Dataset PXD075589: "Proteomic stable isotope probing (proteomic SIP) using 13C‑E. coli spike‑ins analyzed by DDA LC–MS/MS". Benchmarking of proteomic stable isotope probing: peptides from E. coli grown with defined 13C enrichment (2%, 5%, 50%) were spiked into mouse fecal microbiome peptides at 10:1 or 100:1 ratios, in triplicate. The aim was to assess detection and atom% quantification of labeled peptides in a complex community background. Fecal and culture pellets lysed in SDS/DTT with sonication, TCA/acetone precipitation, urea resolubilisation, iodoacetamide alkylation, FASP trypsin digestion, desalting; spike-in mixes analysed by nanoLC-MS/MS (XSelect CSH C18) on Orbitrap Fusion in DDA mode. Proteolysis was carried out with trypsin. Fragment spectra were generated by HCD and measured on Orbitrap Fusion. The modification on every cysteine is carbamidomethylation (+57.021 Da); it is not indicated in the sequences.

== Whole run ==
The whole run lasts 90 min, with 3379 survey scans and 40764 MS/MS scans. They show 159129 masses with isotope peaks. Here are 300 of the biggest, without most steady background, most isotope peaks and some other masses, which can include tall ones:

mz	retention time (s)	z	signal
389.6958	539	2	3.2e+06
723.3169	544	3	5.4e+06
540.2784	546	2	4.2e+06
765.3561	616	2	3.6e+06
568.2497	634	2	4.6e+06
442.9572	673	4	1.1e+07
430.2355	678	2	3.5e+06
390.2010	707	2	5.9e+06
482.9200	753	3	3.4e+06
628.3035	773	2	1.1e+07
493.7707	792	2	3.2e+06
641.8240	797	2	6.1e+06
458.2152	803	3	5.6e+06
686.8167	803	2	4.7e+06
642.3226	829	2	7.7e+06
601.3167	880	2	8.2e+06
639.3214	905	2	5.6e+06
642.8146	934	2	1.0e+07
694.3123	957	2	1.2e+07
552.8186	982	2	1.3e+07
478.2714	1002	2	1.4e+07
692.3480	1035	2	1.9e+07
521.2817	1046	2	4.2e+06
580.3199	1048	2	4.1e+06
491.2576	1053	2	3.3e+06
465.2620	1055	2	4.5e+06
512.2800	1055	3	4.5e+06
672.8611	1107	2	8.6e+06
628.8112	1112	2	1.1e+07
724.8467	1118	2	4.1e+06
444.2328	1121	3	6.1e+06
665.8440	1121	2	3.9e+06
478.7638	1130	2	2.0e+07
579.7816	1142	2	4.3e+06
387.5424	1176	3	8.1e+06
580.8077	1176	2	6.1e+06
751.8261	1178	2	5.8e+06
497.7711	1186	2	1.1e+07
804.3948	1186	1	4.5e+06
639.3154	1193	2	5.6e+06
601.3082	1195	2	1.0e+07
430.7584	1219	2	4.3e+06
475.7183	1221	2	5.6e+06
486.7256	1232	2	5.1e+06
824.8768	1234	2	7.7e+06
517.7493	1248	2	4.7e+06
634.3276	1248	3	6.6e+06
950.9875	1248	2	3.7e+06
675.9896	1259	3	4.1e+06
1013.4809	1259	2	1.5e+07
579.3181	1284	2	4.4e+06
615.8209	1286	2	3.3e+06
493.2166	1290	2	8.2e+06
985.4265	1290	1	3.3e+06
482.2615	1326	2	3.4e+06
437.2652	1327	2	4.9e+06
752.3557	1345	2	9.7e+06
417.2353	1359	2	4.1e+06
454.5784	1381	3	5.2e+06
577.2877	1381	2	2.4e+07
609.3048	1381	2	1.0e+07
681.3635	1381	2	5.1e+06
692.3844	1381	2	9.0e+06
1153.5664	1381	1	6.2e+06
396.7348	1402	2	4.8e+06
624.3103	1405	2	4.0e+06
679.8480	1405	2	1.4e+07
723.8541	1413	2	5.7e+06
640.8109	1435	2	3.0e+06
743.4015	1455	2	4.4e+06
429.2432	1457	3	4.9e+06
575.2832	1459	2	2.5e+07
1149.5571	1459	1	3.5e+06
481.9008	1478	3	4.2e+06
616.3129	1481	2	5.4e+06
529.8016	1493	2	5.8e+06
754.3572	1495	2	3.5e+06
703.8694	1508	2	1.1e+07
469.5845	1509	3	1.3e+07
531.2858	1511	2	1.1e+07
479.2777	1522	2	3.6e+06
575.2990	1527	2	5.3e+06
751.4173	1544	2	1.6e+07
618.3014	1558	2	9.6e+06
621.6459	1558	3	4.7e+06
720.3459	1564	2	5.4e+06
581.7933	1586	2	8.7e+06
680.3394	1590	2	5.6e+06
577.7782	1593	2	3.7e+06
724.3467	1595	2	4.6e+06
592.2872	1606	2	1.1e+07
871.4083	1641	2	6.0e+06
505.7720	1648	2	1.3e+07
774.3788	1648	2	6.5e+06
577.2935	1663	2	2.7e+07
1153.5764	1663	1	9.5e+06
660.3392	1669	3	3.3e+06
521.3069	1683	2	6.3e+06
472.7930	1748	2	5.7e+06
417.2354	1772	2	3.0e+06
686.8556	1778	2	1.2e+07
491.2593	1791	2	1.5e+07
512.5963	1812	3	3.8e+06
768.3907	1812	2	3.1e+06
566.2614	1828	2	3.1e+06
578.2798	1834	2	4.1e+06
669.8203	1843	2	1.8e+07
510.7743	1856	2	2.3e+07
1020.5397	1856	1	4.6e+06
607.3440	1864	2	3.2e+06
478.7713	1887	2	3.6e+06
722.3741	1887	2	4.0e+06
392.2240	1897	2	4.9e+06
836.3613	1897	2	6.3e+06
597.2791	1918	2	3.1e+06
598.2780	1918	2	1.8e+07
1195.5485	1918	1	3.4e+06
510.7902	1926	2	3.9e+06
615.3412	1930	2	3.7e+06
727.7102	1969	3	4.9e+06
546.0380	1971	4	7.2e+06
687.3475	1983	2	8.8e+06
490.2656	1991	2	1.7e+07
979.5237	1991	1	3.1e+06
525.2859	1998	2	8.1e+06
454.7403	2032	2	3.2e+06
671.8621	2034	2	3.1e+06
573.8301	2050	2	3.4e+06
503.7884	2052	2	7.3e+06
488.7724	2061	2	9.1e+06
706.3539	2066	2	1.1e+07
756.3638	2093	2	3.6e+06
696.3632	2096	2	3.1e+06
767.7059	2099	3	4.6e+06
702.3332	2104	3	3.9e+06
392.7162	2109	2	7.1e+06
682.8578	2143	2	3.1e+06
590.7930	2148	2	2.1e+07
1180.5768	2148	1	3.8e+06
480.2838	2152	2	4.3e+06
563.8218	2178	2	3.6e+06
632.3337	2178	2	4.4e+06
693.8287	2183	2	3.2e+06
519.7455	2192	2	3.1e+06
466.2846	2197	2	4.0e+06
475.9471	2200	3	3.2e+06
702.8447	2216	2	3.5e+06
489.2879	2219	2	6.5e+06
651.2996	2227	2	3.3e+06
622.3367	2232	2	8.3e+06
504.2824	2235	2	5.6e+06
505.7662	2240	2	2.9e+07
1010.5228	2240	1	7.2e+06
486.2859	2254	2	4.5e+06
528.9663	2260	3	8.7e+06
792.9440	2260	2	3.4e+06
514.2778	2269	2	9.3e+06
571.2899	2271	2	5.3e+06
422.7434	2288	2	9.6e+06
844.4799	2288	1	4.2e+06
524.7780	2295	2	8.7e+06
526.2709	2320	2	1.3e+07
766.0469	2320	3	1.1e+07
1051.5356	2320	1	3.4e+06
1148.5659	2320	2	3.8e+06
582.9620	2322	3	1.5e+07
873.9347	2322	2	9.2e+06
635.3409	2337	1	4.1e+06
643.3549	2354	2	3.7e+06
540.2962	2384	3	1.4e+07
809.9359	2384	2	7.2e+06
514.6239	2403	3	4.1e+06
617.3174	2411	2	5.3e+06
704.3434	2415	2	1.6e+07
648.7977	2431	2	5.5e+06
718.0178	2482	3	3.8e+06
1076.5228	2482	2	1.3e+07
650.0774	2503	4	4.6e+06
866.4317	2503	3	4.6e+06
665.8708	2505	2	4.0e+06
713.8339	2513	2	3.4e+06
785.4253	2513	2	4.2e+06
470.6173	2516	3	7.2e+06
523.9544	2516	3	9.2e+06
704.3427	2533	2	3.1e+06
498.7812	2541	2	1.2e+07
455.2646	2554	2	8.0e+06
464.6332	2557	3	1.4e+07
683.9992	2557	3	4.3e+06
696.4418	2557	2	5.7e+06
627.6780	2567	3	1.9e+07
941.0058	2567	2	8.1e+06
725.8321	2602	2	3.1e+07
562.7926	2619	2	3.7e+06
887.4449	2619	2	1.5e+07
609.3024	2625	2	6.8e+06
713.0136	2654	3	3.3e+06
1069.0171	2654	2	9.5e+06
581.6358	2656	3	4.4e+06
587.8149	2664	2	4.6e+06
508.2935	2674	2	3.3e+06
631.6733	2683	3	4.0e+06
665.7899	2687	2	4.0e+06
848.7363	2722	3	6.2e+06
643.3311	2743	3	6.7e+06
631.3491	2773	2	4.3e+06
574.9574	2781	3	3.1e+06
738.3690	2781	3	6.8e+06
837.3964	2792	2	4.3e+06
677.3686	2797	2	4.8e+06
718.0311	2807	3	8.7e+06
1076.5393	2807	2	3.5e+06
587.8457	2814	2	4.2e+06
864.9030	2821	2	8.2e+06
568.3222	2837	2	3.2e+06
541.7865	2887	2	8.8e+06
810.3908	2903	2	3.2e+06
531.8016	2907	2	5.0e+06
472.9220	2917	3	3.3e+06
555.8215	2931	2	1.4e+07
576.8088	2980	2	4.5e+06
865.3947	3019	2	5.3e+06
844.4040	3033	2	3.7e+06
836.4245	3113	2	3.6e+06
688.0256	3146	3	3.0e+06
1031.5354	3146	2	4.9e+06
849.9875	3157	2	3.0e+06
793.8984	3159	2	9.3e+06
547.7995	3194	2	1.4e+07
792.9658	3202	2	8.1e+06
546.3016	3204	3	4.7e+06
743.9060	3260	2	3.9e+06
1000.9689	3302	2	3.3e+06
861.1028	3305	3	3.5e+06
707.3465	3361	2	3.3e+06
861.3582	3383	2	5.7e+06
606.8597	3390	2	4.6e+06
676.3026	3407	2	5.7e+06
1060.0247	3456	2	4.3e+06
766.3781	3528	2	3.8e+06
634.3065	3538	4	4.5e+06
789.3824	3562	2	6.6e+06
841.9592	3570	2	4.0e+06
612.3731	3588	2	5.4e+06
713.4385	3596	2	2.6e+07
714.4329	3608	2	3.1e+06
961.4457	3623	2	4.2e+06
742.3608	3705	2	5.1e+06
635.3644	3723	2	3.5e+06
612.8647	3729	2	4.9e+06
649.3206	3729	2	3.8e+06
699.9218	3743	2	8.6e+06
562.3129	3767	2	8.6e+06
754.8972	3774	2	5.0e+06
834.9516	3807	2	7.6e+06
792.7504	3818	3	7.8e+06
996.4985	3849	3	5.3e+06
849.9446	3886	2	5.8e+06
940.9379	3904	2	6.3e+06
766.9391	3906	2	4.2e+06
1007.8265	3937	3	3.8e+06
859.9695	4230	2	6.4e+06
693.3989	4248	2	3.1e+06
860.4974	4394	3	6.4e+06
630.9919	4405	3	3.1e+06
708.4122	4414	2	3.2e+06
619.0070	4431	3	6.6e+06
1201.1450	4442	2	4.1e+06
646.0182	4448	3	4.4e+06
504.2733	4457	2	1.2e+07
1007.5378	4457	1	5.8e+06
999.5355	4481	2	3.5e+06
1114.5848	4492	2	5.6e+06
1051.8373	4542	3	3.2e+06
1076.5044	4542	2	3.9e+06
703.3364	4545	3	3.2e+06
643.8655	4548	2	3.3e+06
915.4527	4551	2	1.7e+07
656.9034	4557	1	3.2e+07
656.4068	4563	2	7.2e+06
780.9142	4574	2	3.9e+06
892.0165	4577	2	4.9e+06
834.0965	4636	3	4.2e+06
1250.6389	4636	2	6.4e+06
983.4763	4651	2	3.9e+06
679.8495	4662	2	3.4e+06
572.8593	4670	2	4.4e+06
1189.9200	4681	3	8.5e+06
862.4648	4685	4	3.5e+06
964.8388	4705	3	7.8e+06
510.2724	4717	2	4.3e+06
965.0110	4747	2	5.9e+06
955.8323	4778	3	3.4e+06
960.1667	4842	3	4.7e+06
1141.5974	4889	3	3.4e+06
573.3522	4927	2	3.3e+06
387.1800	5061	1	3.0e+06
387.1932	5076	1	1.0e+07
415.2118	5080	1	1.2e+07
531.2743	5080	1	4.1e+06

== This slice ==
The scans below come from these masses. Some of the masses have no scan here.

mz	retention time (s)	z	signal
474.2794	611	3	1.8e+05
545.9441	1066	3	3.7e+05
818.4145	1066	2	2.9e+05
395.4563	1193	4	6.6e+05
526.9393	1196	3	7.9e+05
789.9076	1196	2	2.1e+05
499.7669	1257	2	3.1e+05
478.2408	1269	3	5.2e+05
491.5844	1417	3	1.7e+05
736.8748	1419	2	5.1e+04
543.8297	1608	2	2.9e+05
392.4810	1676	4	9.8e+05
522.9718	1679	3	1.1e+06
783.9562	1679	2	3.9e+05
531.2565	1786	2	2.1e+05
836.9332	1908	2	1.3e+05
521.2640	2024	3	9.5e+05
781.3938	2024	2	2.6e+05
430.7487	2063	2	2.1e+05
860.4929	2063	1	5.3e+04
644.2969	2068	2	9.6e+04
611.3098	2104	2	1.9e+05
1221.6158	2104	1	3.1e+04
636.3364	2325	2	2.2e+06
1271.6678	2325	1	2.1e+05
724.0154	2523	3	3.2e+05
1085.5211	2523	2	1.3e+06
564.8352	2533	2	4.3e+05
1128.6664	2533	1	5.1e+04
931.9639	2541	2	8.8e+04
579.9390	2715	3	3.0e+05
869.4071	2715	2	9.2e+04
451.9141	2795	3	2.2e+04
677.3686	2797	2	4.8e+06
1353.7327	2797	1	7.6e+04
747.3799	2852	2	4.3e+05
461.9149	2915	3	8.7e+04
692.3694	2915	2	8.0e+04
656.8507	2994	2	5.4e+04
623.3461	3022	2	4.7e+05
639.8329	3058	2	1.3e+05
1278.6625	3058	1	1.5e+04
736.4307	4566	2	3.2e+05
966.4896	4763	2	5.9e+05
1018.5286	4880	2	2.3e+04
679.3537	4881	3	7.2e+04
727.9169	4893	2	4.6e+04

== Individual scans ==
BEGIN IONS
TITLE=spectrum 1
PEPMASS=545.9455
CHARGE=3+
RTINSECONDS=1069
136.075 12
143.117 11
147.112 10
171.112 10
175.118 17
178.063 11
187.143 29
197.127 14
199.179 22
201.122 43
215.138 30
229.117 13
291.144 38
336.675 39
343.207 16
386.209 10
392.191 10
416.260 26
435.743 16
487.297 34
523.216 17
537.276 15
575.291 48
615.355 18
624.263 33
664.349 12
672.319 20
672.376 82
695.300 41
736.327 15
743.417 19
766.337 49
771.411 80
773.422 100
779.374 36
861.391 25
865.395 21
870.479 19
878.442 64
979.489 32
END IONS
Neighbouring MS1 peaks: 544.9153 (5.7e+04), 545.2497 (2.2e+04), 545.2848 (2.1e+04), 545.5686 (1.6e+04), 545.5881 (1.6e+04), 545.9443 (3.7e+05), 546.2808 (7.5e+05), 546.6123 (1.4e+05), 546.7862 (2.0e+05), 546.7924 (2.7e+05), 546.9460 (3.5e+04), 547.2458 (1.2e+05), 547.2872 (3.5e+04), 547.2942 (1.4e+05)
Peak annotations: 147.112 y1+, 523.216 y4+, 624.263 y5+, 695.300 y6+, 766.337 y7+, 575.291 b5+, 336.675 b6++, 771.411 b7+, 386.209 b7++, 870.479 b8+, 435.743 b8++, 672.319 b13-NH3++, 743.417 a7+, 136.075 immonium Y
Peptide matches:
* YRPSAPVVAATSCEK (confidence 0.99)

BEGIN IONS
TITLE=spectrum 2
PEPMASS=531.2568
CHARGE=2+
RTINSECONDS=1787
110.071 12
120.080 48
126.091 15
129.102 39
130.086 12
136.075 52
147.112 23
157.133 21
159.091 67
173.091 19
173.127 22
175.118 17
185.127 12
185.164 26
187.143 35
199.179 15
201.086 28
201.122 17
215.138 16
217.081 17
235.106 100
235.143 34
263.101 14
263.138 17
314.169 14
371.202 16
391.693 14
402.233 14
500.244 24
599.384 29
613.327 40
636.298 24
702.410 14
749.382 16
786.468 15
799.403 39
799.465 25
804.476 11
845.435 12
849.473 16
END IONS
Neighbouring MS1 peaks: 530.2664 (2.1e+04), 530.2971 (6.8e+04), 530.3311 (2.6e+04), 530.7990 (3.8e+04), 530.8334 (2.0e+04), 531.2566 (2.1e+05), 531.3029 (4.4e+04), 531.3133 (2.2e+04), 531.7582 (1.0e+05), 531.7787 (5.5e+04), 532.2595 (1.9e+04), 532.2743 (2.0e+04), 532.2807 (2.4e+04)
Peak annotations: 147.112 y1+, 371.202 y3+, 500.244 y4+, 613.327 y5+, 799.403 y6+, 263.101 b2+, 129.102 y1-H2O+, 130.086 y1-NH3+, 391.693 y6-NH3++, 235.106 a2+, 110.071 immonium H, 120.080 immonium F, 159.091 immonium W
Peptide matches:
* DFWIEHSK (confidence 0.99)

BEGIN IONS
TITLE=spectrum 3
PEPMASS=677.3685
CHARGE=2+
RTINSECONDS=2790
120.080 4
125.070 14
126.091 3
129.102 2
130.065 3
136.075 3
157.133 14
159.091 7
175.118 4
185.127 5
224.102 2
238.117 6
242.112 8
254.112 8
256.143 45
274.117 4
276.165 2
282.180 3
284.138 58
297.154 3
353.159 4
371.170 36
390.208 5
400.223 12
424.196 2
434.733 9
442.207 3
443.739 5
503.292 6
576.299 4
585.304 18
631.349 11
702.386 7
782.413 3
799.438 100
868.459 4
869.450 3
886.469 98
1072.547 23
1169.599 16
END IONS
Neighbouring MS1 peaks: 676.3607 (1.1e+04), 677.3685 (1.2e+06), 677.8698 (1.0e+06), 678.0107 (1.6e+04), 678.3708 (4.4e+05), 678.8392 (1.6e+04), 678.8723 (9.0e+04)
Peak annotations: 175.118 y1+, 276.165 y2+, 390.208 y3+, 503.292 y4+, 631.349 y5+, 702.386 y6+, 799.438 y7+, 400.223 y7++, 886.469 y8+, 443.739 y8++, 1072.547 y9+, 1169.599 y10+, 585.304 y10++, 185.127 b2+, 282.180 b3+, 782.413 y7-NH3+, 868.459 y8-H2O+, 869.450 y8-NH3+, 434.733 y8-H2O++, 576.299 y10-H2O++, 157.133 a2+, 256.143 internal PW-CO, 274.117 internal WS, 284.138 internal PW, 297.154 internal PAQ, 353.159 internal PWS-H2O, 371.170 internal PWS, 442.207 internal WSPA, 159.091 immonium W
Peptide matches:
* ALPWSPAQINTR (confidence 0.99)

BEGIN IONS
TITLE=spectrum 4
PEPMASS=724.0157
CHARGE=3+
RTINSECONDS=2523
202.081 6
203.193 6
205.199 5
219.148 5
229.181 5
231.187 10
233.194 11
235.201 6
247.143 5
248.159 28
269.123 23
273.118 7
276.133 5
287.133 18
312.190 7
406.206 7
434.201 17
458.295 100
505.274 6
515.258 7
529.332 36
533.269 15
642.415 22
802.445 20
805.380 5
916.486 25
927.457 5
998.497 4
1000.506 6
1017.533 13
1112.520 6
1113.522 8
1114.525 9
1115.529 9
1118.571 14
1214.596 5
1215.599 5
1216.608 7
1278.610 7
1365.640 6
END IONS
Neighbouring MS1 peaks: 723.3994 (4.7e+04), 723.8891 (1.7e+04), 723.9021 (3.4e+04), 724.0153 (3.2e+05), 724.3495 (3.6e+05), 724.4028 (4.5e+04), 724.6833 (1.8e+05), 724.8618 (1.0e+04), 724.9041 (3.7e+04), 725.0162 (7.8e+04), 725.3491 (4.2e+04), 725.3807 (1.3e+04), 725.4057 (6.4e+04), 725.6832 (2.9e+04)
Peak annotations: 248.159 y2+, 458.295 y4+, 529.332 y5+, 642.415 y6+, 802.445 y7+, 916.486 y8+, 1017.533 y9+, 1118.571 y10+, 1278.610 y11+, 1365.640 y12+, 287.133 b3+, 434.201 b4+, 533.269 b5+, 805.380 b8+, 1000.506 y9-NH3+, 269.123 b3-H2O+, 515.258 b5-H2O+, 406.206 a4+, 505.274 a5+, 202.081 internal SN, 219.148 internal FV-CO, 247.143 internal FV, 273.118 internal SNA, 276.133 internal QF, 312.190 internal PIT
Peptide matches:
* GTQFVSNASCTTNCLAPITK (confidence 0.99)

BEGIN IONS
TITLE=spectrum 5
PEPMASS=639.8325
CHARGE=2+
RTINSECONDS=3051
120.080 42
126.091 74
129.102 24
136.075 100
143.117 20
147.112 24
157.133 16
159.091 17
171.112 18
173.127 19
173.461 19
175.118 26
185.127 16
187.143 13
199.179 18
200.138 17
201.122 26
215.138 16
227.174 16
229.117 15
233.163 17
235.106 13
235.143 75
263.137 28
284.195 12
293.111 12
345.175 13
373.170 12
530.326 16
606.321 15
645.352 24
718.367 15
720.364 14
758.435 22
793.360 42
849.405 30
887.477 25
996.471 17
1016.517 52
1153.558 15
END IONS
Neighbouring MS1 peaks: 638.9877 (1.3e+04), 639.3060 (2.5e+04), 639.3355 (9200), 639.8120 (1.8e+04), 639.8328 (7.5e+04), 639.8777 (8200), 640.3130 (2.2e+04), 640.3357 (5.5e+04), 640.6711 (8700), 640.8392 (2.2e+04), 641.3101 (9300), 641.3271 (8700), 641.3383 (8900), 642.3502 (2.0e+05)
Peak annotations: 175.118 y1+, 530.326 y4+, 645.352 y5+, 758.435 y6+, 887.477 y7+, 1016.517 y8+, 263.137 b2+, 235.143 a2+, 136.075 immonium Y
Peptide matches:
* VYEELDLIER (confidence 0.99)

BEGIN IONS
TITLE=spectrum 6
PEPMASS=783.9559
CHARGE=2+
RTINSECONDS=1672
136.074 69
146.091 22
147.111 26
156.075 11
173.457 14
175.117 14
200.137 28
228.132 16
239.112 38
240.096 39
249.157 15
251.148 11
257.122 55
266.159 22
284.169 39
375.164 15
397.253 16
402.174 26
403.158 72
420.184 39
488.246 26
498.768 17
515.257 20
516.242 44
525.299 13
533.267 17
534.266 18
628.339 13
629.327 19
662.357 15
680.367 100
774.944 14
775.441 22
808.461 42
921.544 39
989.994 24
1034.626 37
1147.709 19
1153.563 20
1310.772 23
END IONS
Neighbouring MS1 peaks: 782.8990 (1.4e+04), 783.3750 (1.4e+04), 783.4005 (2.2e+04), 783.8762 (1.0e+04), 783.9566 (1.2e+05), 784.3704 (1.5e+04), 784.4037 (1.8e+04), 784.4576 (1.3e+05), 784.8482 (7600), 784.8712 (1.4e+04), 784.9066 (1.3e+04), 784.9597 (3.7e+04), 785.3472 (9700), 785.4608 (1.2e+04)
Peak annotations: 147.111 y1+, 284.169 y2+, 397.253 y3+, 680.367 y6+, 808.461 y7+, 921.544 y8+, 1034.626 y9+, 1147.709 y10+, 1310.772 y11+, 257.122 b2+, 420.184 b3+, 533.267 b4+, 266.159 y2-H2O+, 662.357 y6-H2O+, 239.112 b2-H2O+, 240.096 b2-NH3+, 402.174 b3-H2O+, 403.158 b3-NH3+, 515.257 b4-H2O+, 516.242 b4-NH3+, 628.339 b5-H2O+, 629.327 b5-NH3+, 774.944 precursor-H2O++, 775.441 precursor-NH3++, 251.148 internal IH, 534.266 internal PGEIH, 136.074 immonium Y
Peptide matches:
* QQYIILKPGEIHK (confidence 0.99)

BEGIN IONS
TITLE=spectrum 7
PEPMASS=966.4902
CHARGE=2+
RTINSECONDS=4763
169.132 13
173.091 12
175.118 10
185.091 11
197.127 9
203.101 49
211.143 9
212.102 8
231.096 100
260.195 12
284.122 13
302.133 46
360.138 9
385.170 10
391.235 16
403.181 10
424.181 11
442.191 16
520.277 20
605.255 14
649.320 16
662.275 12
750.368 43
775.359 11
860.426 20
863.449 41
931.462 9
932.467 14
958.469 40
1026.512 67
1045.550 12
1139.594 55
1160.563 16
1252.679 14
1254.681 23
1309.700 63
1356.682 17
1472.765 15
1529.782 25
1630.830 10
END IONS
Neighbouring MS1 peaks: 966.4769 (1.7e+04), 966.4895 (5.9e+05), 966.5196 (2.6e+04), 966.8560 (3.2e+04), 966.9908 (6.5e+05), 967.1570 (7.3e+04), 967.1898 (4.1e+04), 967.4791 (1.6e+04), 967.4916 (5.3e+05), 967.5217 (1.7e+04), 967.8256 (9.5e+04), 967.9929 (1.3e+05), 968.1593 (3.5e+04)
Peak annotations: no ion series assigned
Peptide matches: unassigned

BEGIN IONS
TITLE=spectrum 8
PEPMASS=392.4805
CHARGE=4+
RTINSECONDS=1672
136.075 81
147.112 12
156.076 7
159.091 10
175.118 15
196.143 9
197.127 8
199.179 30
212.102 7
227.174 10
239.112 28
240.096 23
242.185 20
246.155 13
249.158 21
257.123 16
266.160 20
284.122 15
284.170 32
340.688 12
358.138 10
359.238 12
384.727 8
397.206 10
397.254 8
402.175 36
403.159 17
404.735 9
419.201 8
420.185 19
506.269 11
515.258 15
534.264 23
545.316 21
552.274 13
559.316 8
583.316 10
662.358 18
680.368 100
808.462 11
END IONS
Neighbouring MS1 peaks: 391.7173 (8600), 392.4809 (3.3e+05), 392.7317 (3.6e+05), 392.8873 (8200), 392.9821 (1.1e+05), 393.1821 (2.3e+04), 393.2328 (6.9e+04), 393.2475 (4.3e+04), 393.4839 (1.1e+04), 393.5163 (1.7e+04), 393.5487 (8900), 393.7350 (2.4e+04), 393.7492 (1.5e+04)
Same neutral mass as scan 6, in a different charge state and at about the same time. Shared peaks include that scan's b2+, b3+, y1+, y2+, y3+, y6+ and y7+.
Peak annotations: 147.112 y1+, 284.170 y2+, 397.254 y3+, 583.316 y5+, 680.368 y6+, 340.688 y6++, 808.462 y7+, 404.735 y7++, 257.123 b2+, 420.185 b3+, 266.160 y2-H2O+, 662.358 y6-H2O+, 239.112 b2-H2O+, 240.096 b2-NH3+, 402.175 b3-H2O+, 403.159 b3-NH3+, 515.258 b4-H2O+, 199.179 internal II-CO, 227.174 internal II, 242.185 internal LK, 284.122 internal PGE, 397.206 internal PGEI, 534.264 internal PGEIH, 136.075 immonium Y
Peptide matches:
* QQYIILKPGEIHK (confidence 0.99)

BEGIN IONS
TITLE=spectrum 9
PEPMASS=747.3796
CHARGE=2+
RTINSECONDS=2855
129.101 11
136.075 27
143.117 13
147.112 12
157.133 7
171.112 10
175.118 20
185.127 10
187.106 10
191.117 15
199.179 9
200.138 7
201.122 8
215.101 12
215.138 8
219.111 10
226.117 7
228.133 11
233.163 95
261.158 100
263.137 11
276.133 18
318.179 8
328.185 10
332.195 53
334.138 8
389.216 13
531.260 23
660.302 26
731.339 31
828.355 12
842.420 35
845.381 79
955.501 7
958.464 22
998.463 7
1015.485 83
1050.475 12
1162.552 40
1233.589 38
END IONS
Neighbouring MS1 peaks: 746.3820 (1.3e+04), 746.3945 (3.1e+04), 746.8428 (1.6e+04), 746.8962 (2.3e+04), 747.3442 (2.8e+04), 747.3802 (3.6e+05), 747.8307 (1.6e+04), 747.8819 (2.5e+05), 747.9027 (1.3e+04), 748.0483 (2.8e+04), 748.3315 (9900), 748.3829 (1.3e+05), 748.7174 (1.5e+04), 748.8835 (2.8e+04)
Peak annotations: 175.118 y1+, 531.260 y4+, 660.302 y5+, 731.339 y6+, 845.381 y7+, 958.464 y8+, 1015.485 y9+, 1162.552 y10+, 1233.589 y11+, 261.158 b2+, 332.195 b3+, 828.355 y7-NH3+, 998.463 y9-NH3+, 233.163 a2+, 143.117 internal GI-CO, 157.133 internal LA-CO, 171.112 internal GI, 185.127 internal LA, 191.117 internal AF-CO, 200.138 internal IN-CO, 219.111 internal AF, 228.133 internal IN, 276.133 internal AFG, 318.179 internal FGI, 389.216 internal LAFG
Peptide matches:
* FLAFGINAENNQR (confidence 0.99)

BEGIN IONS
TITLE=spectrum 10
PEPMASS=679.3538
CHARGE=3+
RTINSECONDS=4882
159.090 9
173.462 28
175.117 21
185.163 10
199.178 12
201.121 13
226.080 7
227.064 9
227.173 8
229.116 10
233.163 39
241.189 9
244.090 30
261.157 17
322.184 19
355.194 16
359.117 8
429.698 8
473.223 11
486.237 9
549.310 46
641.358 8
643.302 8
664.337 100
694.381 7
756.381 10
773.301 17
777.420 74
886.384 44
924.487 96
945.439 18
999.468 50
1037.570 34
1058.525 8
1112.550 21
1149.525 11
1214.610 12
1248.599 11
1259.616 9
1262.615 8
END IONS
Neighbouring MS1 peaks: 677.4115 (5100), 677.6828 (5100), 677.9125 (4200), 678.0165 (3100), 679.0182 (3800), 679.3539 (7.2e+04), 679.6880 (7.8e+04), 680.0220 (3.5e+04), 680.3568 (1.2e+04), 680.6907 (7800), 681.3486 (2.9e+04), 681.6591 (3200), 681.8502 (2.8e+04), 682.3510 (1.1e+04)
Peak annotations: 175.117 y1+, 322.184 y2+, 549.310 y4+, 664.337 y5+, 777.420 y6+, 924.487 y7+, 1037.570 y8+, 244.090 b2+, 359.117 b3+, 773.301 b8+, 886.384 b9+, 999.468 b10+, 1112.550 b11+, 1259.616 b12+, 226.080 b2-H2O+, 227.064 b2-NH3+, 199.178 internal IL-CO, 201.121 internal DI-CO, 227.173 internal IL, 229.116 internal DI, 233.163 internal LF-CO, 261.157 internal LF
Peptide matches:
* DQDGGGKDILLFIDNIFR (confidence 0.99)

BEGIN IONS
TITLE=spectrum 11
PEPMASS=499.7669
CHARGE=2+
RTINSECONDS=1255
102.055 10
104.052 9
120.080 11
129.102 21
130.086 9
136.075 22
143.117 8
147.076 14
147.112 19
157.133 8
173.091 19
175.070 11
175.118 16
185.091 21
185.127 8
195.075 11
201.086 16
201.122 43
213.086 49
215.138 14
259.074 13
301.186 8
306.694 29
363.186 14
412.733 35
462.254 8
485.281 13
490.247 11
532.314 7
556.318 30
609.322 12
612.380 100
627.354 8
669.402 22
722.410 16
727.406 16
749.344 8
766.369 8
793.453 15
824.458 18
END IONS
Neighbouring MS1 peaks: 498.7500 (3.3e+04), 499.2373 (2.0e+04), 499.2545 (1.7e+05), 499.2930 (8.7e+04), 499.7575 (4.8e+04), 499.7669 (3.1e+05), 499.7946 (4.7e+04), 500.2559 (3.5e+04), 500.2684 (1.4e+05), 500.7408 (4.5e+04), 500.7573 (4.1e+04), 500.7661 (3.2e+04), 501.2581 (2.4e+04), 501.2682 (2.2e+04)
Peak annotations: 175.118 y1+, 612.380 y5+, 306.694 y5++, 727.406 y6+, 824.458 y7+, 412.733 y7++, 175.070 b2+, 147.076 a2+
Peptide matches:
* SSPDPLQVR (confidence 0.99)

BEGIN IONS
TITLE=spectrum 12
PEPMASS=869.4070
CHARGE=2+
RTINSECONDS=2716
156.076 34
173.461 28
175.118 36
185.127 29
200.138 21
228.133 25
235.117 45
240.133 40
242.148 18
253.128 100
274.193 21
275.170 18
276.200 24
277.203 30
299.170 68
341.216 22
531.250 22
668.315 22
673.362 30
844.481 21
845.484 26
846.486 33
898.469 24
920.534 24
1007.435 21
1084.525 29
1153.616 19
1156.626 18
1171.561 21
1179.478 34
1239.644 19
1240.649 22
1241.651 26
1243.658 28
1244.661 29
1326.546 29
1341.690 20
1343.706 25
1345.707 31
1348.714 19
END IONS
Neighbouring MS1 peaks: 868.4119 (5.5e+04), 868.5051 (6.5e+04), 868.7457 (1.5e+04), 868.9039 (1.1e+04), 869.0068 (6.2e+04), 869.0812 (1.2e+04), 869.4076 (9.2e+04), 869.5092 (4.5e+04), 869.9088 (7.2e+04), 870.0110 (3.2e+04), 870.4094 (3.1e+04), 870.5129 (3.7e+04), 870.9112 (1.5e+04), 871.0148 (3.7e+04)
Peak annotations: 175.118 y1+, 668.315 y5+, 1007.435 y8+, 1179.478 y10+, 1326.546 y11+, 185.127 b2+, 299.170 b3+, 341.216 internal LNI
Peptide matches:
* ALNIFGDHSDVYACR (confidence 0.99)

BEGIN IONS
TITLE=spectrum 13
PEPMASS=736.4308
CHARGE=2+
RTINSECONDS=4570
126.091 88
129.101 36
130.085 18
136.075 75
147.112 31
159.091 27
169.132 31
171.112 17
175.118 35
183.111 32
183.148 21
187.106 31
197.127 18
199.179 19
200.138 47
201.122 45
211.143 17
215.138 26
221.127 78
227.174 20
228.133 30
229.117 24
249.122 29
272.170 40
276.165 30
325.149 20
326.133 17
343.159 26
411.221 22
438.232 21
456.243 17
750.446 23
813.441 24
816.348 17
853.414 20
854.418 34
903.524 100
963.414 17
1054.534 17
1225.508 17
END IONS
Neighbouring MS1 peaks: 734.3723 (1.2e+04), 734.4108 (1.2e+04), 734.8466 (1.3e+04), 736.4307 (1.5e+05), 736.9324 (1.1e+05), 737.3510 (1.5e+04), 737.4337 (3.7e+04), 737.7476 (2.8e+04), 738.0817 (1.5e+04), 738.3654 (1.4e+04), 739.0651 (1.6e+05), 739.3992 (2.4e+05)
Peak annotations: 147.112 y1+, 903.524 y9+, 228.133 b2+, 343.159 b3+, 456.243 b4+, 129.101 y1-H2O+, 130.085 y1-NH3+, 325.149 b3-H2O+, 326.133 b3-NH3+, 438.232 b4-H2O+, 200.138 a2+
Peptide matches:
* QVDLLPLFSAGALK (confidence 0.90)

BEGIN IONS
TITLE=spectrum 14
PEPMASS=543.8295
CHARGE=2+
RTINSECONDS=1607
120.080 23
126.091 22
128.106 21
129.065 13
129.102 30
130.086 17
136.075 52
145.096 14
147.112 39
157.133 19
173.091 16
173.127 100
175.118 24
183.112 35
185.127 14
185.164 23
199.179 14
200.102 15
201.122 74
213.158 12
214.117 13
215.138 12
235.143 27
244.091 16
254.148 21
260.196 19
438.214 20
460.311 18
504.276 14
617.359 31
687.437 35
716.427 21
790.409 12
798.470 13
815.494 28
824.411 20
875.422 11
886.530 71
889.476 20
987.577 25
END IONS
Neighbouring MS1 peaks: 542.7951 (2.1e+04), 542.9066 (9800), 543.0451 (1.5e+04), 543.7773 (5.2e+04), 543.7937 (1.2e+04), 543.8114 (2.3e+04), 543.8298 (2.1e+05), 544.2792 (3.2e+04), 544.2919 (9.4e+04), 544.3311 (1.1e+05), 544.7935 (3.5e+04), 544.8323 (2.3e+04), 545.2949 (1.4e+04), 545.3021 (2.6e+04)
Peak annotations: 147.112 y1+, 260.196 y2+, 460.311 y4+, 687.437 y6+, 815.494 y7+, 886.530 y8+, 987.577 y9+, 201.122 b2+, 129.102 y1-H2O+, 130.086 y1-NH3+, 798.470 y7-NH3+, 183.112 b2-H2O+, 254.148 b3-H2O+, 173.127 a2+, 145.096 internal TA-CO, 173.091 internal TA, 185.164 internal VI-CO, 200.102 internal AQ, 213.158 internal VI, 215.138 internal LT
Peptide matches:
* VTAQNLTVIK (confidence 0.99)
Another precursor seems to contribute: GADGAVLLTDR, 2+, precursor 544.29. Ions: 129.065 b2+, 175.118 y1+, 244.091 b3+, 504.276 y4+, 617.359 y5+, 716.427 y6+

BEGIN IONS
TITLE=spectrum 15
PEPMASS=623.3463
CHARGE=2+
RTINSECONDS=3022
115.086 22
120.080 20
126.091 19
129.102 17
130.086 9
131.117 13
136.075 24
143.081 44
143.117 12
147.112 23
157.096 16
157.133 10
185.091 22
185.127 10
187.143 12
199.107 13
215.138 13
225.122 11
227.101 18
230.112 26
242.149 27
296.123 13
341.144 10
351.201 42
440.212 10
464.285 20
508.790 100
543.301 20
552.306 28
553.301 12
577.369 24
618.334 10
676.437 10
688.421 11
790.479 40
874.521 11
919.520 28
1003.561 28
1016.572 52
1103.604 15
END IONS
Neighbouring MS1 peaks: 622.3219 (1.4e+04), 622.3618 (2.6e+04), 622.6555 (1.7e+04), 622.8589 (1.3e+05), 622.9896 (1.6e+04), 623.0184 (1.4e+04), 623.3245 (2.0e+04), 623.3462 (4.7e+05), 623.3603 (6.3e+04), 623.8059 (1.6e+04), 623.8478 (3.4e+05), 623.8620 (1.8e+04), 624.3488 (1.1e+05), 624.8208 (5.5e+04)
Peak annotations: 147.112 y1+, 351.201 y3+, 464.285 y4+, 577.369 y5+, 676.437 y6+, 790.479 y7+, 919.520 y8+, 1016.572 y9+, 508.790 y9++, 1103.604 y10+, 552.306 y10++, 143.081 b2+, 230.112 b3+, 129.102 y1-H2O+, 130.086 y1-NH3+, 543.301 y10-H2O++, 115.086 a2+, 157.096 internal SP-CO, 185.091 internal SP, 199.107 internal PE-CO, 227.101 internal PE, 341.144 internal PEN, 440.212 internal PENV, 120.080 immonium F
Peptide matches:
* AASPENVLIGFK (confidence 0.99)

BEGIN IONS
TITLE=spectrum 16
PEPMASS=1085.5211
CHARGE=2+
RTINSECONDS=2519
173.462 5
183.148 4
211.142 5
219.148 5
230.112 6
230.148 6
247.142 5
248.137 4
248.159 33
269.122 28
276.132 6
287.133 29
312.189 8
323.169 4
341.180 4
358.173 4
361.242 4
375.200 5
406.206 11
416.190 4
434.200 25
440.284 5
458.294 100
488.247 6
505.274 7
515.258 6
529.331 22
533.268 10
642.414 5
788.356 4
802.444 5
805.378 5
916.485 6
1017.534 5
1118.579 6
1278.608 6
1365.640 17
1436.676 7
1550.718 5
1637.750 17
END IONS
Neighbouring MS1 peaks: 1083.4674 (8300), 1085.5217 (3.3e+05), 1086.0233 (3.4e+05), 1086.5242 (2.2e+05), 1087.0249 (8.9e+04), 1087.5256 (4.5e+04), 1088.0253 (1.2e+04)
Same neutral mass as scan 4, at another charge and at about the same time. The peaks in common include scan 4's y5+, y6+, y7+, y8+, y9+, y10+, y11+ and y12+.
Peak annotations: 248.159 y2+, 361.242 y3+, 458.294 y4+, 529.331 y5+, 642.414 y6+, 802.444 y7+, 916.485 y8+, 1017.534 y9+, 1118.579 y10+, 1278.608 y11+, 1365.640 y12+, 1436.676 y13+, 1550.718 y14+, 1637.750 y15+, 287.133 b3+, 434.200 b4+, 533.268 b5+, 805.378 b8+, 230.148 y2-H2O+, 440.284 y4-H2O+, 269.122 b3-H2O+, 416.190 b4-H2O+, 515.258 b5-H2O+, 788.356 b8-NH3+, 406.206 a4+, 505.274 a5+, 183.148 internal PI-CO, 211.142 internal PI, 219.148 internal FV-CO, 230.112 internal TQ, 247.142 internal FV, 248.137 internal QF-CO, 276.132 internal QF, 312.189 internal PIT, 375.200 internal QFV
Peptide matches:
* GTQFVSNASCTTNCLAPITK (confidence 0.99)

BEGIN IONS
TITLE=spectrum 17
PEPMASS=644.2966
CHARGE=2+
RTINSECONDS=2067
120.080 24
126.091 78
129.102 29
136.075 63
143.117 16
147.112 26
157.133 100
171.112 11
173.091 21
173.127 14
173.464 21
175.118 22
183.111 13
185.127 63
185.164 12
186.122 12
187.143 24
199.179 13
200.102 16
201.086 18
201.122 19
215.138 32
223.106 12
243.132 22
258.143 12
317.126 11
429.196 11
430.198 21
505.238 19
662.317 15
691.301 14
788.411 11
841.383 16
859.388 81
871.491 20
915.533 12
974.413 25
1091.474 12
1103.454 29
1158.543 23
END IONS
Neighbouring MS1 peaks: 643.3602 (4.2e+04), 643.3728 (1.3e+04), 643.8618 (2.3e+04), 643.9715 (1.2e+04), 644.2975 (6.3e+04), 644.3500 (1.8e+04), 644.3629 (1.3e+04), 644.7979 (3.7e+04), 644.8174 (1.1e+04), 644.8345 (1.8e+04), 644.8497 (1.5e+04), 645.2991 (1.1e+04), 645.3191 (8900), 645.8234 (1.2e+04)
Peak annotations: 258.143 y3+, 691.301 y7+, 859.388 y9+, 974.413 y10+, 1103.454 y11+, 185.127 b2+, 429.196 b4+, 157.133 a2+, 120.080 immonium F
Peptide matches:
* LAEDAPNFDGPAA (confidence 0.98)

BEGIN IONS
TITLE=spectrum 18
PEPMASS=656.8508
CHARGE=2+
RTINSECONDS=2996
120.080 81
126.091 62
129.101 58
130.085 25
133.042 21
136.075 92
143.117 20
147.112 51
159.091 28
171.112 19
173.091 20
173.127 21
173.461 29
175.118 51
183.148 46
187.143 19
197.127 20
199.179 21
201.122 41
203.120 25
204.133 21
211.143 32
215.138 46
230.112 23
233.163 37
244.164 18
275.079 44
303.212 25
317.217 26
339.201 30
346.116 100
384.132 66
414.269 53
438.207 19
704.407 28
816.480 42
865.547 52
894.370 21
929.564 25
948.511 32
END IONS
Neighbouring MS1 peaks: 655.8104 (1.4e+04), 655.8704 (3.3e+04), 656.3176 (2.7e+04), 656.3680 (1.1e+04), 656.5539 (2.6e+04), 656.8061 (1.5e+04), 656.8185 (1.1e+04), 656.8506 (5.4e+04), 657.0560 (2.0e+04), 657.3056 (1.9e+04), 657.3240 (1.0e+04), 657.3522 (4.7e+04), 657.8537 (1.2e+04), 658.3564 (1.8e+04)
Peak annotations: 147.112 y1+, 317.217 y3+, 816.480 y8+, 929.564 y9+, 384.132 b3+, 129.101 y1-H2O+, 130.085 y1-NH3+
Peptide matches:
* DMHIGDTIIGIK (confidence 0.90)

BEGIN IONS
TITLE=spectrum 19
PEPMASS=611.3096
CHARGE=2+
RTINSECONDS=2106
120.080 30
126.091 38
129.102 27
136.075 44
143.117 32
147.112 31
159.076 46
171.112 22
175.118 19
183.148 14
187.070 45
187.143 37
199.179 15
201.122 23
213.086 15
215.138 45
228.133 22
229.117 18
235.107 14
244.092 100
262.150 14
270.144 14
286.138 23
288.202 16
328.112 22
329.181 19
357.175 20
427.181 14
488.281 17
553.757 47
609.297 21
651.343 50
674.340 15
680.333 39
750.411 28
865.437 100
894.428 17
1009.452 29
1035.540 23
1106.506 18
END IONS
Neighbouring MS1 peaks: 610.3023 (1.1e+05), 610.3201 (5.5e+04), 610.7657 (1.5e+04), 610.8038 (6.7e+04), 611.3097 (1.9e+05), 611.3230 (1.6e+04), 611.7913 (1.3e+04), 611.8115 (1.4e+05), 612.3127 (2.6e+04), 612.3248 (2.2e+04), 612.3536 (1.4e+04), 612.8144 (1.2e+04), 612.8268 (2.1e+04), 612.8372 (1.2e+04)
Peak annotations: 147.112 y1+, 488.281 y4+, 651.343 y5+, 750.411 y6+, 865.437 y7+, 1035.540 y9+, 187.070 b2+, 244.092 b3+, 357.175 b4+, 129.102 y1-H2O+, 159.076 a2+, 329.181 a4+, 143.117 internal GL-CO, 171.112 internal GL, 201.122 internal LD-CO, 228.133 internal QV, 229.117 internal LD, 286.138 internal GLD, 136.075 immonium Y
Peptide matches:
* DAGLDVYNQVK (confidence 0.99)

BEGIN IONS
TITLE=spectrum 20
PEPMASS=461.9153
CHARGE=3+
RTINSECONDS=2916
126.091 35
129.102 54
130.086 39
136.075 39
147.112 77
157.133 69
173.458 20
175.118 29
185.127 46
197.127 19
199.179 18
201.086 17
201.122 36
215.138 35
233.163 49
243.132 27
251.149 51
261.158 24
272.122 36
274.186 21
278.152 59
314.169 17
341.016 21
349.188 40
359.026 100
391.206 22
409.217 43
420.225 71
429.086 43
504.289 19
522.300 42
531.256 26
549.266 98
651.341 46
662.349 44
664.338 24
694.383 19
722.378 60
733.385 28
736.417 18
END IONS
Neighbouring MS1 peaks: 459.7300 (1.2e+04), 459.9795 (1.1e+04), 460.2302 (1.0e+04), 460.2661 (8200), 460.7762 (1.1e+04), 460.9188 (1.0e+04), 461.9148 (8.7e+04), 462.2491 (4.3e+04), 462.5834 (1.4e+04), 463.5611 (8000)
Peak annotations: 147.112 y1+, 278.152 y2+, 349.188 y3+, 420.225 y4+, 549.266 y5+, 662.349 y6+, 733.385 y7+, 251.149 b2+, 409.217 b4+, 522.300 b5+, 651.341 b6+, 722.378 b7+, 129.102 y1-H2O+, 130.086 y1-NH3+, 531.256 y5-H2O+, 391.206 b4-H2O+, 504.289 b5-H2O+, 694.383 a7+, 157.133 internal AL-CO, 185.127 internal AL, 197.127 internal TL-H2O, 201.086 internal EA, 215.138 internal TL, 243.132 internal LE, 272.122 internal EAA, 314.169 internal LEA
Peptide matches:
* IHGTLEALEAAMK (confidence 0.99)

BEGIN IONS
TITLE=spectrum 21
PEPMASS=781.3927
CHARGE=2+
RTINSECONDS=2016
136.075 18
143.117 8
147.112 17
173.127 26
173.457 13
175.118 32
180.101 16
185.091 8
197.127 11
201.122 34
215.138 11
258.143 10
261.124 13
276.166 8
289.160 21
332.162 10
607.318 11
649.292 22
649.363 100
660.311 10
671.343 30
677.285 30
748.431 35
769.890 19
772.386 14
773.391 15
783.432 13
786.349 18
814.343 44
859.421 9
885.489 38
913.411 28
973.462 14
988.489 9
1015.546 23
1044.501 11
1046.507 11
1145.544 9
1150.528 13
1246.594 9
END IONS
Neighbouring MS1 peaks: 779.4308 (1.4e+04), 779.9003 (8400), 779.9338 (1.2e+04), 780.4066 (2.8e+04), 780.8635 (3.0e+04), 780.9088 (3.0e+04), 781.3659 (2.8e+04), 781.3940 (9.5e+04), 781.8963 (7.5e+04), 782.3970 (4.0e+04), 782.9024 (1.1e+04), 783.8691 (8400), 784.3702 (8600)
Peak annotations: 175.118 y1+, 276.166 y2+, 649.363 y5+, 748.431 y6+, 885.489 y7+, 677.285 b6+, 814.343 b7+, 913.411 b8+, 197.127 a2+, 649.292 a6+, 786.349 a7+, 772.386 precursor-H2O++, 215.138 internal IT, 261.124 internal PY, 136.075 immonium Y
Peptide matches:
* (pyro)-QLEEGHHVPYITR (confidence 0.90)

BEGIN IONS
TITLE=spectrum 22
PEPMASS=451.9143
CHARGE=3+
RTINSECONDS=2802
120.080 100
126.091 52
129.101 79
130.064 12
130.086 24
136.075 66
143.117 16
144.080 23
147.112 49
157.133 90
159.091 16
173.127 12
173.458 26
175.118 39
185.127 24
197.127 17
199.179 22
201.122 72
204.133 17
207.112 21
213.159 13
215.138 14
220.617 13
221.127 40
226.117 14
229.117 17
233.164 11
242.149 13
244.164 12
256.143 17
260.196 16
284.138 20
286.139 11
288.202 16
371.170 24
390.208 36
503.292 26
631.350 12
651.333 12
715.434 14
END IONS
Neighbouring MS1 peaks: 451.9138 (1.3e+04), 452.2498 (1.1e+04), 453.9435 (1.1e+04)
Same neutral mass as scan 3, in a different charge state and at about the same time. The peaks in common include scan 3's b2+, y1+, y3+, y4+ and y5+.
Peak annotations: 175.118 y1+, 390.208 y3+, 503.292 y4+, 631.350 y5+, 185.127 b2+, 157.133 a2+, 371.170 internal PWS, 159.091 immonium W
Peptide matches:
* ALPWSPAQINTR (confidence 0.90)

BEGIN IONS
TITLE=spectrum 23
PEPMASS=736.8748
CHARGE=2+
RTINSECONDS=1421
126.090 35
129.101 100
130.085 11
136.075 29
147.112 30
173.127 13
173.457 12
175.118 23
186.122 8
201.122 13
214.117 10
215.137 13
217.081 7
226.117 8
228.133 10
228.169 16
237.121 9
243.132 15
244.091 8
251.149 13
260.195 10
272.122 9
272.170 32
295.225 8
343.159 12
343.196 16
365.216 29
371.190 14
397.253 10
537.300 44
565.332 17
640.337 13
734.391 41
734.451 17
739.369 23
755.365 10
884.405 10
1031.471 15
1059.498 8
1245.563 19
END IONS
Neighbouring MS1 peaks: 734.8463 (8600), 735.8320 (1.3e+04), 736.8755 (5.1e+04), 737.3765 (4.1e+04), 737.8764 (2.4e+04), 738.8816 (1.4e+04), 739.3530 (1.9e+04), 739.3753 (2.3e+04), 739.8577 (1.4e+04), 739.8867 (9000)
Peak annotations: 147.112 y1+, 260.195 y2+, 397.253 y3+, 640.337 y6+, 755.365 y7+, 884.405 y8+, 1031.471 y9+, 1245.563 y11+, 228.169 b2+, 343.196 b3+, 129.101 y1-H2O+, 130.085 y1-NH3+, 244.091 internal DAG
Peptide matches:
* VKDVFEDAGDHIK (confidence 0.99)

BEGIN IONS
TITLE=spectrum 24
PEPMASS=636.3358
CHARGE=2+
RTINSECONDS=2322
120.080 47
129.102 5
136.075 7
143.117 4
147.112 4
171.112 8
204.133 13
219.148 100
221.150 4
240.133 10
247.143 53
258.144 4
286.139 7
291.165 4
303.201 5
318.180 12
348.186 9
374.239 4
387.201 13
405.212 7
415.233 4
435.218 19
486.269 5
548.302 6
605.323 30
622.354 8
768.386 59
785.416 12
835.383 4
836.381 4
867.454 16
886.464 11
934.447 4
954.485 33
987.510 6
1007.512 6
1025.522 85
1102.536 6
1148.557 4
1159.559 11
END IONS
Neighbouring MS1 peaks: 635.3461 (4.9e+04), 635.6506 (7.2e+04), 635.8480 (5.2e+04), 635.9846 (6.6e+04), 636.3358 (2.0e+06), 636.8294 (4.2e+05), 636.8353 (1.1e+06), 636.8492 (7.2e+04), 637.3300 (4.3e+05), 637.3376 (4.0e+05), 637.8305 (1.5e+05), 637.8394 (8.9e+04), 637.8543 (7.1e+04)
Peak annotations: 147.112 y1+, 204.133 y2+, 291.165 y3+, 348.186 y4+, 435.218 y5+, 548.302 y6+, 605.323 y7+, 129.102 y1-H2O+, 240.133 internal VAS-H2O, 258.144 internal VAS, 318.180 internal FGL, 405.212 internal ASVF, 120.080 immonium F, 136.075 immonium Y
Peptide matches:
* YVASVFGLSGSGK (confidence 0.99)

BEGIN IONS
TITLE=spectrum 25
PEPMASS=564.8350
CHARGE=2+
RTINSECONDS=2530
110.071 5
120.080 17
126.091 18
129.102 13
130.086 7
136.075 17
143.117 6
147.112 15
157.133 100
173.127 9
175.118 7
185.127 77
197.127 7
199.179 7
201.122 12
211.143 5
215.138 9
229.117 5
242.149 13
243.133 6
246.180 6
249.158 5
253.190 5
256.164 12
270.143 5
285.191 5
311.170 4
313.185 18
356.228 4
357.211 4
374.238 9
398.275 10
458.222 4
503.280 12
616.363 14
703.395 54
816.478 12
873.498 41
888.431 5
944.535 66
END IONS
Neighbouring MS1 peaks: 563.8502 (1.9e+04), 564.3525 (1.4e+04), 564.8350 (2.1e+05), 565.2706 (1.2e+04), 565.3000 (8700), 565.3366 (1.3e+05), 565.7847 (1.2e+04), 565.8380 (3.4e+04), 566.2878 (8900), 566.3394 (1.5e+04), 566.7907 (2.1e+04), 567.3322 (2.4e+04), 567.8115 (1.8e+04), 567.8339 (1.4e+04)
Peak annotations: 147.112 y1+, 246.180 y2+, 374.238 y3+, 503.280 y4+, 616.363 y5+, 703.395 y6+, 816.478 y7+, 873.498 y8+, 944.535 y9+, 185.127 b2+, 256.164 b3+, 313.185 b4+, 129.102 y1-H2O+, 130.086 y1-NH3+, 356.228 y3-H2O+, 357.211 y3-NH3+, 157.133 a2+, 285.191 a4+, 173.127 internal LS-CO, 201.122 internal LS, 215.138 internal LE-CO, 242.149 internal LAG, 243.133 internal LE, 458.222 internal SLEQ
Peptide matches:
* ALAGLSLEQVK (confidence 0.99)

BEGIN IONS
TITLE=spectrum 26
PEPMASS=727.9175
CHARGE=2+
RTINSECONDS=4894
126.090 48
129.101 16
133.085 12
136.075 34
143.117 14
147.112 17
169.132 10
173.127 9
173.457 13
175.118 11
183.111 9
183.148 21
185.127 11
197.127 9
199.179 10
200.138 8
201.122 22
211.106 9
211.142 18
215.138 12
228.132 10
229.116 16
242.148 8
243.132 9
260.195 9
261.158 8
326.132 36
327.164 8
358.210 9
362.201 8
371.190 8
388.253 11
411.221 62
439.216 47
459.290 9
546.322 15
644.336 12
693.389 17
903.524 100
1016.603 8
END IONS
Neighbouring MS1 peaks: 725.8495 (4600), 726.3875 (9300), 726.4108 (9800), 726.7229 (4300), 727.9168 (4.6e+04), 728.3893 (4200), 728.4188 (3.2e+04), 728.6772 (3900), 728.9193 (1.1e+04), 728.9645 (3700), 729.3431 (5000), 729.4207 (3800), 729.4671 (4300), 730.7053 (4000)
Relative to scan 13, this peptide measures about 17.03 Da lighter. Recurring here: that scan's y1+ and y9+. Moved by the same mass: scan 13's b2+ to 211.106, b3+ to 326.132, b4+ to 439.216.
Peak annotations: 147.112 y1+, 260.195 y2+, 388.253 y4+, 459.290 y5+, 546.322 y6+, 693.389 y7+, 903.524 y9+, 1016.603 y10+, 211.106 b2+, 326.132 b3+, 439.216 b4+, 129.101 y1-H2O+, 183.111 a2+, 411.221 a4+, 242.148 internal GAL, 358.210 internal PLF
Peptide matches:
* (pyro)-QVDLLPLFSAGALK (confidence 0.99)

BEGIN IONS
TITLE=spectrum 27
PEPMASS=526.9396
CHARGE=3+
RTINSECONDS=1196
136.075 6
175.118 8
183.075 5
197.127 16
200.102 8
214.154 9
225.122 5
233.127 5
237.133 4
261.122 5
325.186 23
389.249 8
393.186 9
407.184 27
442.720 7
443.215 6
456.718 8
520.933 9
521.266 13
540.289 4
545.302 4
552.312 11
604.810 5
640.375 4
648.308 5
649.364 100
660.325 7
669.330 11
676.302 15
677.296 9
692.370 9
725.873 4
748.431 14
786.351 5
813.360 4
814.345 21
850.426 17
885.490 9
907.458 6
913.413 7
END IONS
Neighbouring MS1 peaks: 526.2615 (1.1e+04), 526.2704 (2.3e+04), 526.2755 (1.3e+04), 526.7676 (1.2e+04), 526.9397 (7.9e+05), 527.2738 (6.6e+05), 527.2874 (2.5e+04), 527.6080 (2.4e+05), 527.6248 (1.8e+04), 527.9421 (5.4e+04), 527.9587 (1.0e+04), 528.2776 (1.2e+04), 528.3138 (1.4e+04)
Compared with scan 21, the neutral mass is about 17.03 Da heavier. Shared peaks include scan 21's y1+, y5+, y6+ and y7+.
Peak annotations: 175.118 y1+, 389.249 y3+, 552.312 y4+, 649.364 y5+, 325.186 y5++, 748.431 y6+, 885.490 y7+, 540.289 y9++, 604.810 y10++, 669.330 y11++, 725.873 y12++, 660.325 y11-H2O++, 225.122 b2-NH3+, 676.302 b6-H2O+, 813.360 b7-H2O+, 814.345 b7-NH3+, 407.184 b7-H2O++, 913.413 b8-NH3+, 456.718 b8-H2O++, 214.154 a2+, 520.933 precursor-H2O+++, 521.266 precursor-NH3+++, 197.127 internal VP, 233.127 internal PY-CO, 237.133 internal HV, 261.122 internal PY, 136.075 immonium Y
Peptide matches:
* QLEEGHHVPYITR (confidence 0.99)

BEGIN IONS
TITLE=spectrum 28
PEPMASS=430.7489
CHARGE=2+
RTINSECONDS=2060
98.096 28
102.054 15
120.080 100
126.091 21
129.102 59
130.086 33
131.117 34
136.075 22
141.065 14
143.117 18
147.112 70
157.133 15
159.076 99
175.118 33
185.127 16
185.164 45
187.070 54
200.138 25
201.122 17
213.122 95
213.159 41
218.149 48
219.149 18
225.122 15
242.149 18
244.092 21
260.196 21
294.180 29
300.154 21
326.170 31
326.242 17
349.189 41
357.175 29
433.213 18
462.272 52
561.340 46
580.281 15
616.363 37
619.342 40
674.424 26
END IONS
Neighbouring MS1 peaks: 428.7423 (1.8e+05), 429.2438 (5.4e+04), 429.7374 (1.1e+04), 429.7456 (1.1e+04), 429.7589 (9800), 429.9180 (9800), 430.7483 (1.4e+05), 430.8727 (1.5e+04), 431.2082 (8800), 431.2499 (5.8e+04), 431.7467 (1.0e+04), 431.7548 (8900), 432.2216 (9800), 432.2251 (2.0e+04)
Peak annotations: 147.112 y1+, 218.149 y2+, 349.189 y3+, 462.272 y4+, 561.340 y5+, 674.424 y6+, 187.070 b2+, 300.154 b3+, 129.102 y1-H2O+, 130.086 y1-NH3+, 200.138 y2-H2O+, 201.122 y2-NH3+, 159.076 a2+, 326.242 internal LVL
Peptide matches:
* DALVLMAK (confidence 0.98)

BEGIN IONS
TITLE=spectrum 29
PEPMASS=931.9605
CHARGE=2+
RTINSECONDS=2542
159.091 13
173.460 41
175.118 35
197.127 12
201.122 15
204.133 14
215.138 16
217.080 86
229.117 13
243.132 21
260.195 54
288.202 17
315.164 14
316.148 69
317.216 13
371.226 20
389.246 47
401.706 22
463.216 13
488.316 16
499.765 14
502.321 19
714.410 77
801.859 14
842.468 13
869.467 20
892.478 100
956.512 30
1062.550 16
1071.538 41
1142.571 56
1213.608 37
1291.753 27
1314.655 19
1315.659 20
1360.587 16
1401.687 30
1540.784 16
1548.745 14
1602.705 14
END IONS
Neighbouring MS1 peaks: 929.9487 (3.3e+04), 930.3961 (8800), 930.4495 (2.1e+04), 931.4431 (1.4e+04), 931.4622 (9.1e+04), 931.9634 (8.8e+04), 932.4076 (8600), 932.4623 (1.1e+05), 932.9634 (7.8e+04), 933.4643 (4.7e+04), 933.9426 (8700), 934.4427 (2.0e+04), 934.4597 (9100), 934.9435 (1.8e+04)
Peak annotations: no ion series assigned
Peptide matches: unidentified

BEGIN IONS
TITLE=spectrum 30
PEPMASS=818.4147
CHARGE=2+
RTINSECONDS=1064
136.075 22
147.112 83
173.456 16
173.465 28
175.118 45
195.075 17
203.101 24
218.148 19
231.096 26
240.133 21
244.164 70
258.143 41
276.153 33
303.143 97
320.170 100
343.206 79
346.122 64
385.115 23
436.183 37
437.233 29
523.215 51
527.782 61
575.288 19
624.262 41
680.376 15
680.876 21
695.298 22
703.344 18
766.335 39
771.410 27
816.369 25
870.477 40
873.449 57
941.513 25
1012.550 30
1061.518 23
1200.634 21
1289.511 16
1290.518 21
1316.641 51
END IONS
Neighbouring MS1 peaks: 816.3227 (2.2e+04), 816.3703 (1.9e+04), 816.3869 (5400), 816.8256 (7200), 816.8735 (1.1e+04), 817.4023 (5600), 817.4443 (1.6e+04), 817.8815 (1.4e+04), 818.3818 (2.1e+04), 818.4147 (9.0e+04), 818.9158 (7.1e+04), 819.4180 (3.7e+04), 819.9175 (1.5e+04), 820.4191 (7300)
The same neutral mass as scan 1, at another charge and at about the same time. The peaks in common include scan 1's b5+, b7+, b8+, y1+, y4+, y5+, y6+ and y7+.
Peak annotations: 147.112 y1+, 276.153 y2+, 436.183 y3+, 523.215 y4+, 624.262 y5+, 695.298 y6+, 766.335 y7+, 1061.518 y10+, 1316.641 y13+, 320.170 b2+, 575.288 b5+, 771.410 b7+, 870.477 b8+, 941.513 b9+, 1012.550 b10+, 1200.634 b12+, 258.143 y2-H2O+, 303.143 b2-NH3+, 136.075 immonium Y
Peptide matches:
* YRPSAPVVAATSCEK (confidence 0.99)

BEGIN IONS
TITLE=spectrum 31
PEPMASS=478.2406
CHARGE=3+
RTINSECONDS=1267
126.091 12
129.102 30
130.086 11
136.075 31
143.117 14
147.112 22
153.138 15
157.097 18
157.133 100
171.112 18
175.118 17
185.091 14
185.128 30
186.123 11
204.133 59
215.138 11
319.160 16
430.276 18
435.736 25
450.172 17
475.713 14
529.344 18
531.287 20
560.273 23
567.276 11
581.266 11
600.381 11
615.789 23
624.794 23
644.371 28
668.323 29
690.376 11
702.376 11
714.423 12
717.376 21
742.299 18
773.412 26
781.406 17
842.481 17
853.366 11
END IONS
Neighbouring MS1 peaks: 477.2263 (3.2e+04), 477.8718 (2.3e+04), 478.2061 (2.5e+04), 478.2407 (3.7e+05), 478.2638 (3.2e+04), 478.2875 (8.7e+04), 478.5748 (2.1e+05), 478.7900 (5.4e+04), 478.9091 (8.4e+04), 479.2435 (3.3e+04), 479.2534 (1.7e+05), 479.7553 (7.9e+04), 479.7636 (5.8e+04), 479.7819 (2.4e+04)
Peak annotations: 147.112 y1+, 624.794 y12++, 185.128 b2+, 129.102 y1-H2O+, 130.086 y1-NH3+, 560.273 y5-NH3+, 615.789 y12-H2O++, 157.133 a2+
Peptide matches:
* AIGEGSNINNSTQK (confidence 0.50)
* another sequence or form (confidence 0.50)

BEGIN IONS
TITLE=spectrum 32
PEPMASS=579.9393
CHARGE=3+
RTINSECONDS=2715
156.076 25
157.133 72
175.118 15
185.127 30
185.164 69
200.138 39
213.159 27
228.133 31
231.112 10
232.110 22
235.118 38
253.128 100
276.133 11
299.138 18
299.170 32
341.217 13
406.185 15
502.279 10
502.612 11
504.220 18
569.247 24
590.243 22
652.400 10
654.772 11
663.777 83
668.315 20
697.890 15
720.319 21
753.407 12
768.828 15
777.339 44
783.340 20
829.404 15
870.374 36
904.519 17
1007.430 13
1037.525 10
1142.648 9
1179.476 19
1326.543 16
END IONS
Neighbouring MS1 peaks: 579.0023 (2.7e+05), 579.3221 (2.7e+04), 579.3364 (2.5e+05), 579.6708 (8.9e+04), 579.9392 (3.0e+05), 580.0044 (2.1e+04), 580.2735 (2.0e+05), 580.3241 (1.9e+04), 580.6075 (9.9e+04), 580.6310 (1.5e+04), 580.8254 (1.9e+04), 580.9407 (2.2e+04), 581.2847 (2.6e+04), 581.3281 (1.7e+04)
Same neutral mass as scan 12, at another charge and at about the same time. Recurring here: scan 12's b2+, b3+, y1+, y5+, y8+, y10+ and y11+.
Peak annotations: 175.118 y1+, 406.185 y3+, 569.247 y4+, 668.315 y5+, 783.340 y6+, 870.374 y7+, 1007.430 y8+, 504.220 y8++, 1179.476 y10+, 590.243 y10++, 1326.543 y11+, 663.777 y11++, 720.319 y12++, 777.339 y13++, 185.127 b2+, 299.170 b3+, 654.772 y11-H2O++, 768.828 y13-NH3++, 157.133 a2+, 200.138 internal LN-CO, 228.133 internal LN, 341.217 internal LNI
Peptide matches:
* ALNIFGDHSDVYACR (confidence 0.99)

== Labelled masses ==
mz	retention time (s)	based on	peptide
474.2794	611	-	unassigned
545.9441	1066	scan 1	YRPSAPVVAATSCEK
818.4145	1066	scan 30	YRPSAPVVAATSCEK
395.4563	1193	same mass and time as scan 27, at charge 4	QLEEGHHVPYITR
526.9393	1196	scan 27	QLEEGHHVPYITR
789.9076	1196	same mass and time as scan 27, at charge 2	QLEEGHHVPYITR
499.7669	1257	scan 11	SSPDPLQVR
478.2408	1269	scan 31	AIGEGSNINNSTQK (only a guess)
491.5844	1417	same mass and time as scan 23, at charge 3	VKDVFEDAGDHIK
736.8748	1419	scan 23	VKDVFEDAGDHIK
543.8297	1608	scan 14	VTAQNLTVIK
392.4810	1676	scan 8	QQYIILKPGEIHK
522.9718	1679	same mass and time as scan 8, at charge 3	QQYIILKPGEIHK
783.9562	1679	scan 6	QQYIILKPGEIHK
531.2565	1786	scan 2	DFWIEHSK
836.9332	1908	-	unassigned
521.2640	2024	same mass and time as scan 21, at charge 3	(pyro)-QLEEGHHVPYITR
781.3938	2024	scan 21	(pyro)-QLEEGHHVPYITR
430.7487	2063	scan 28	DALVLMAK
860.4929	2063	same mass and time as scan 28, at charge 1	DALVLMAK
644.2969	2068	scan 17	LAEDAPNFDGPAA
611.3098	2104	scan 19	DAGLDVYNQVK
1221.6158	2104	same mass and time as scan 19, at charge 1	DAGLDVYNQVK
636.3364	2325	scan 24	YVASVFGLSGSGK
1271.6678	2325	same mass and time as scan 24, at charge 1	YVASVFGLSGSGK
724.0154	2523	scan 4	GTQFVSNASCTTNCLAPITK
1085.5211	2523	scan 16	GTQFVSNASCTTNCLAPITK
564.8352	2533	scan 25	ALAGLSLEQVK
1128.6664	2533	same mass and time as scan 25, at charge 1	ALAGLSLEQVK
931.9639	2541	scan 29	unassigned
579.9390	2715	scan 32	ALNIFGDHSDVYACR
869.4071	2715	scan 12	ALNIFGDHSDVYACR
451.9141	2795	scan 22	ALPWSPAQINTR
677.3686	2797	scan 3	ALPWSPAQINTR
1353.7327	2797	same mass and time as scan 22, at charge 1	ALPWSPAQINTR
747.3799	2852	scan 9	FLAFGINAENNQR
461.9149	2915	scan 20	IHGTLEALEAAMK
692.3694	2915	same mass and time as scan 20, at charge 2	IHGTLEALEAAMK
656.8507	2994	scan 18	DMHIGDTIIGIK
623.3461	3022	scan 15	AASPENVLIGFK
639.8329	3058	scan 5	VYEELDLIER
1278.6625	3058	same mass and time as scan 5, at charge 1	VYEELDLIER
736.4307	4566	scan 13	QVDLLPLFSAGALK
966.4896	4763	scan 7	unassigned
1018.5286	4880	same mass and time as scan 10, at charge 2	DQDGGGKDILLFIDNIFR
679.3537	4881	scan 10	DQDGGGKDILLFIDNIFR
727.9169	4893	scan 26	(pyro)-QVDLLPLFSAGALK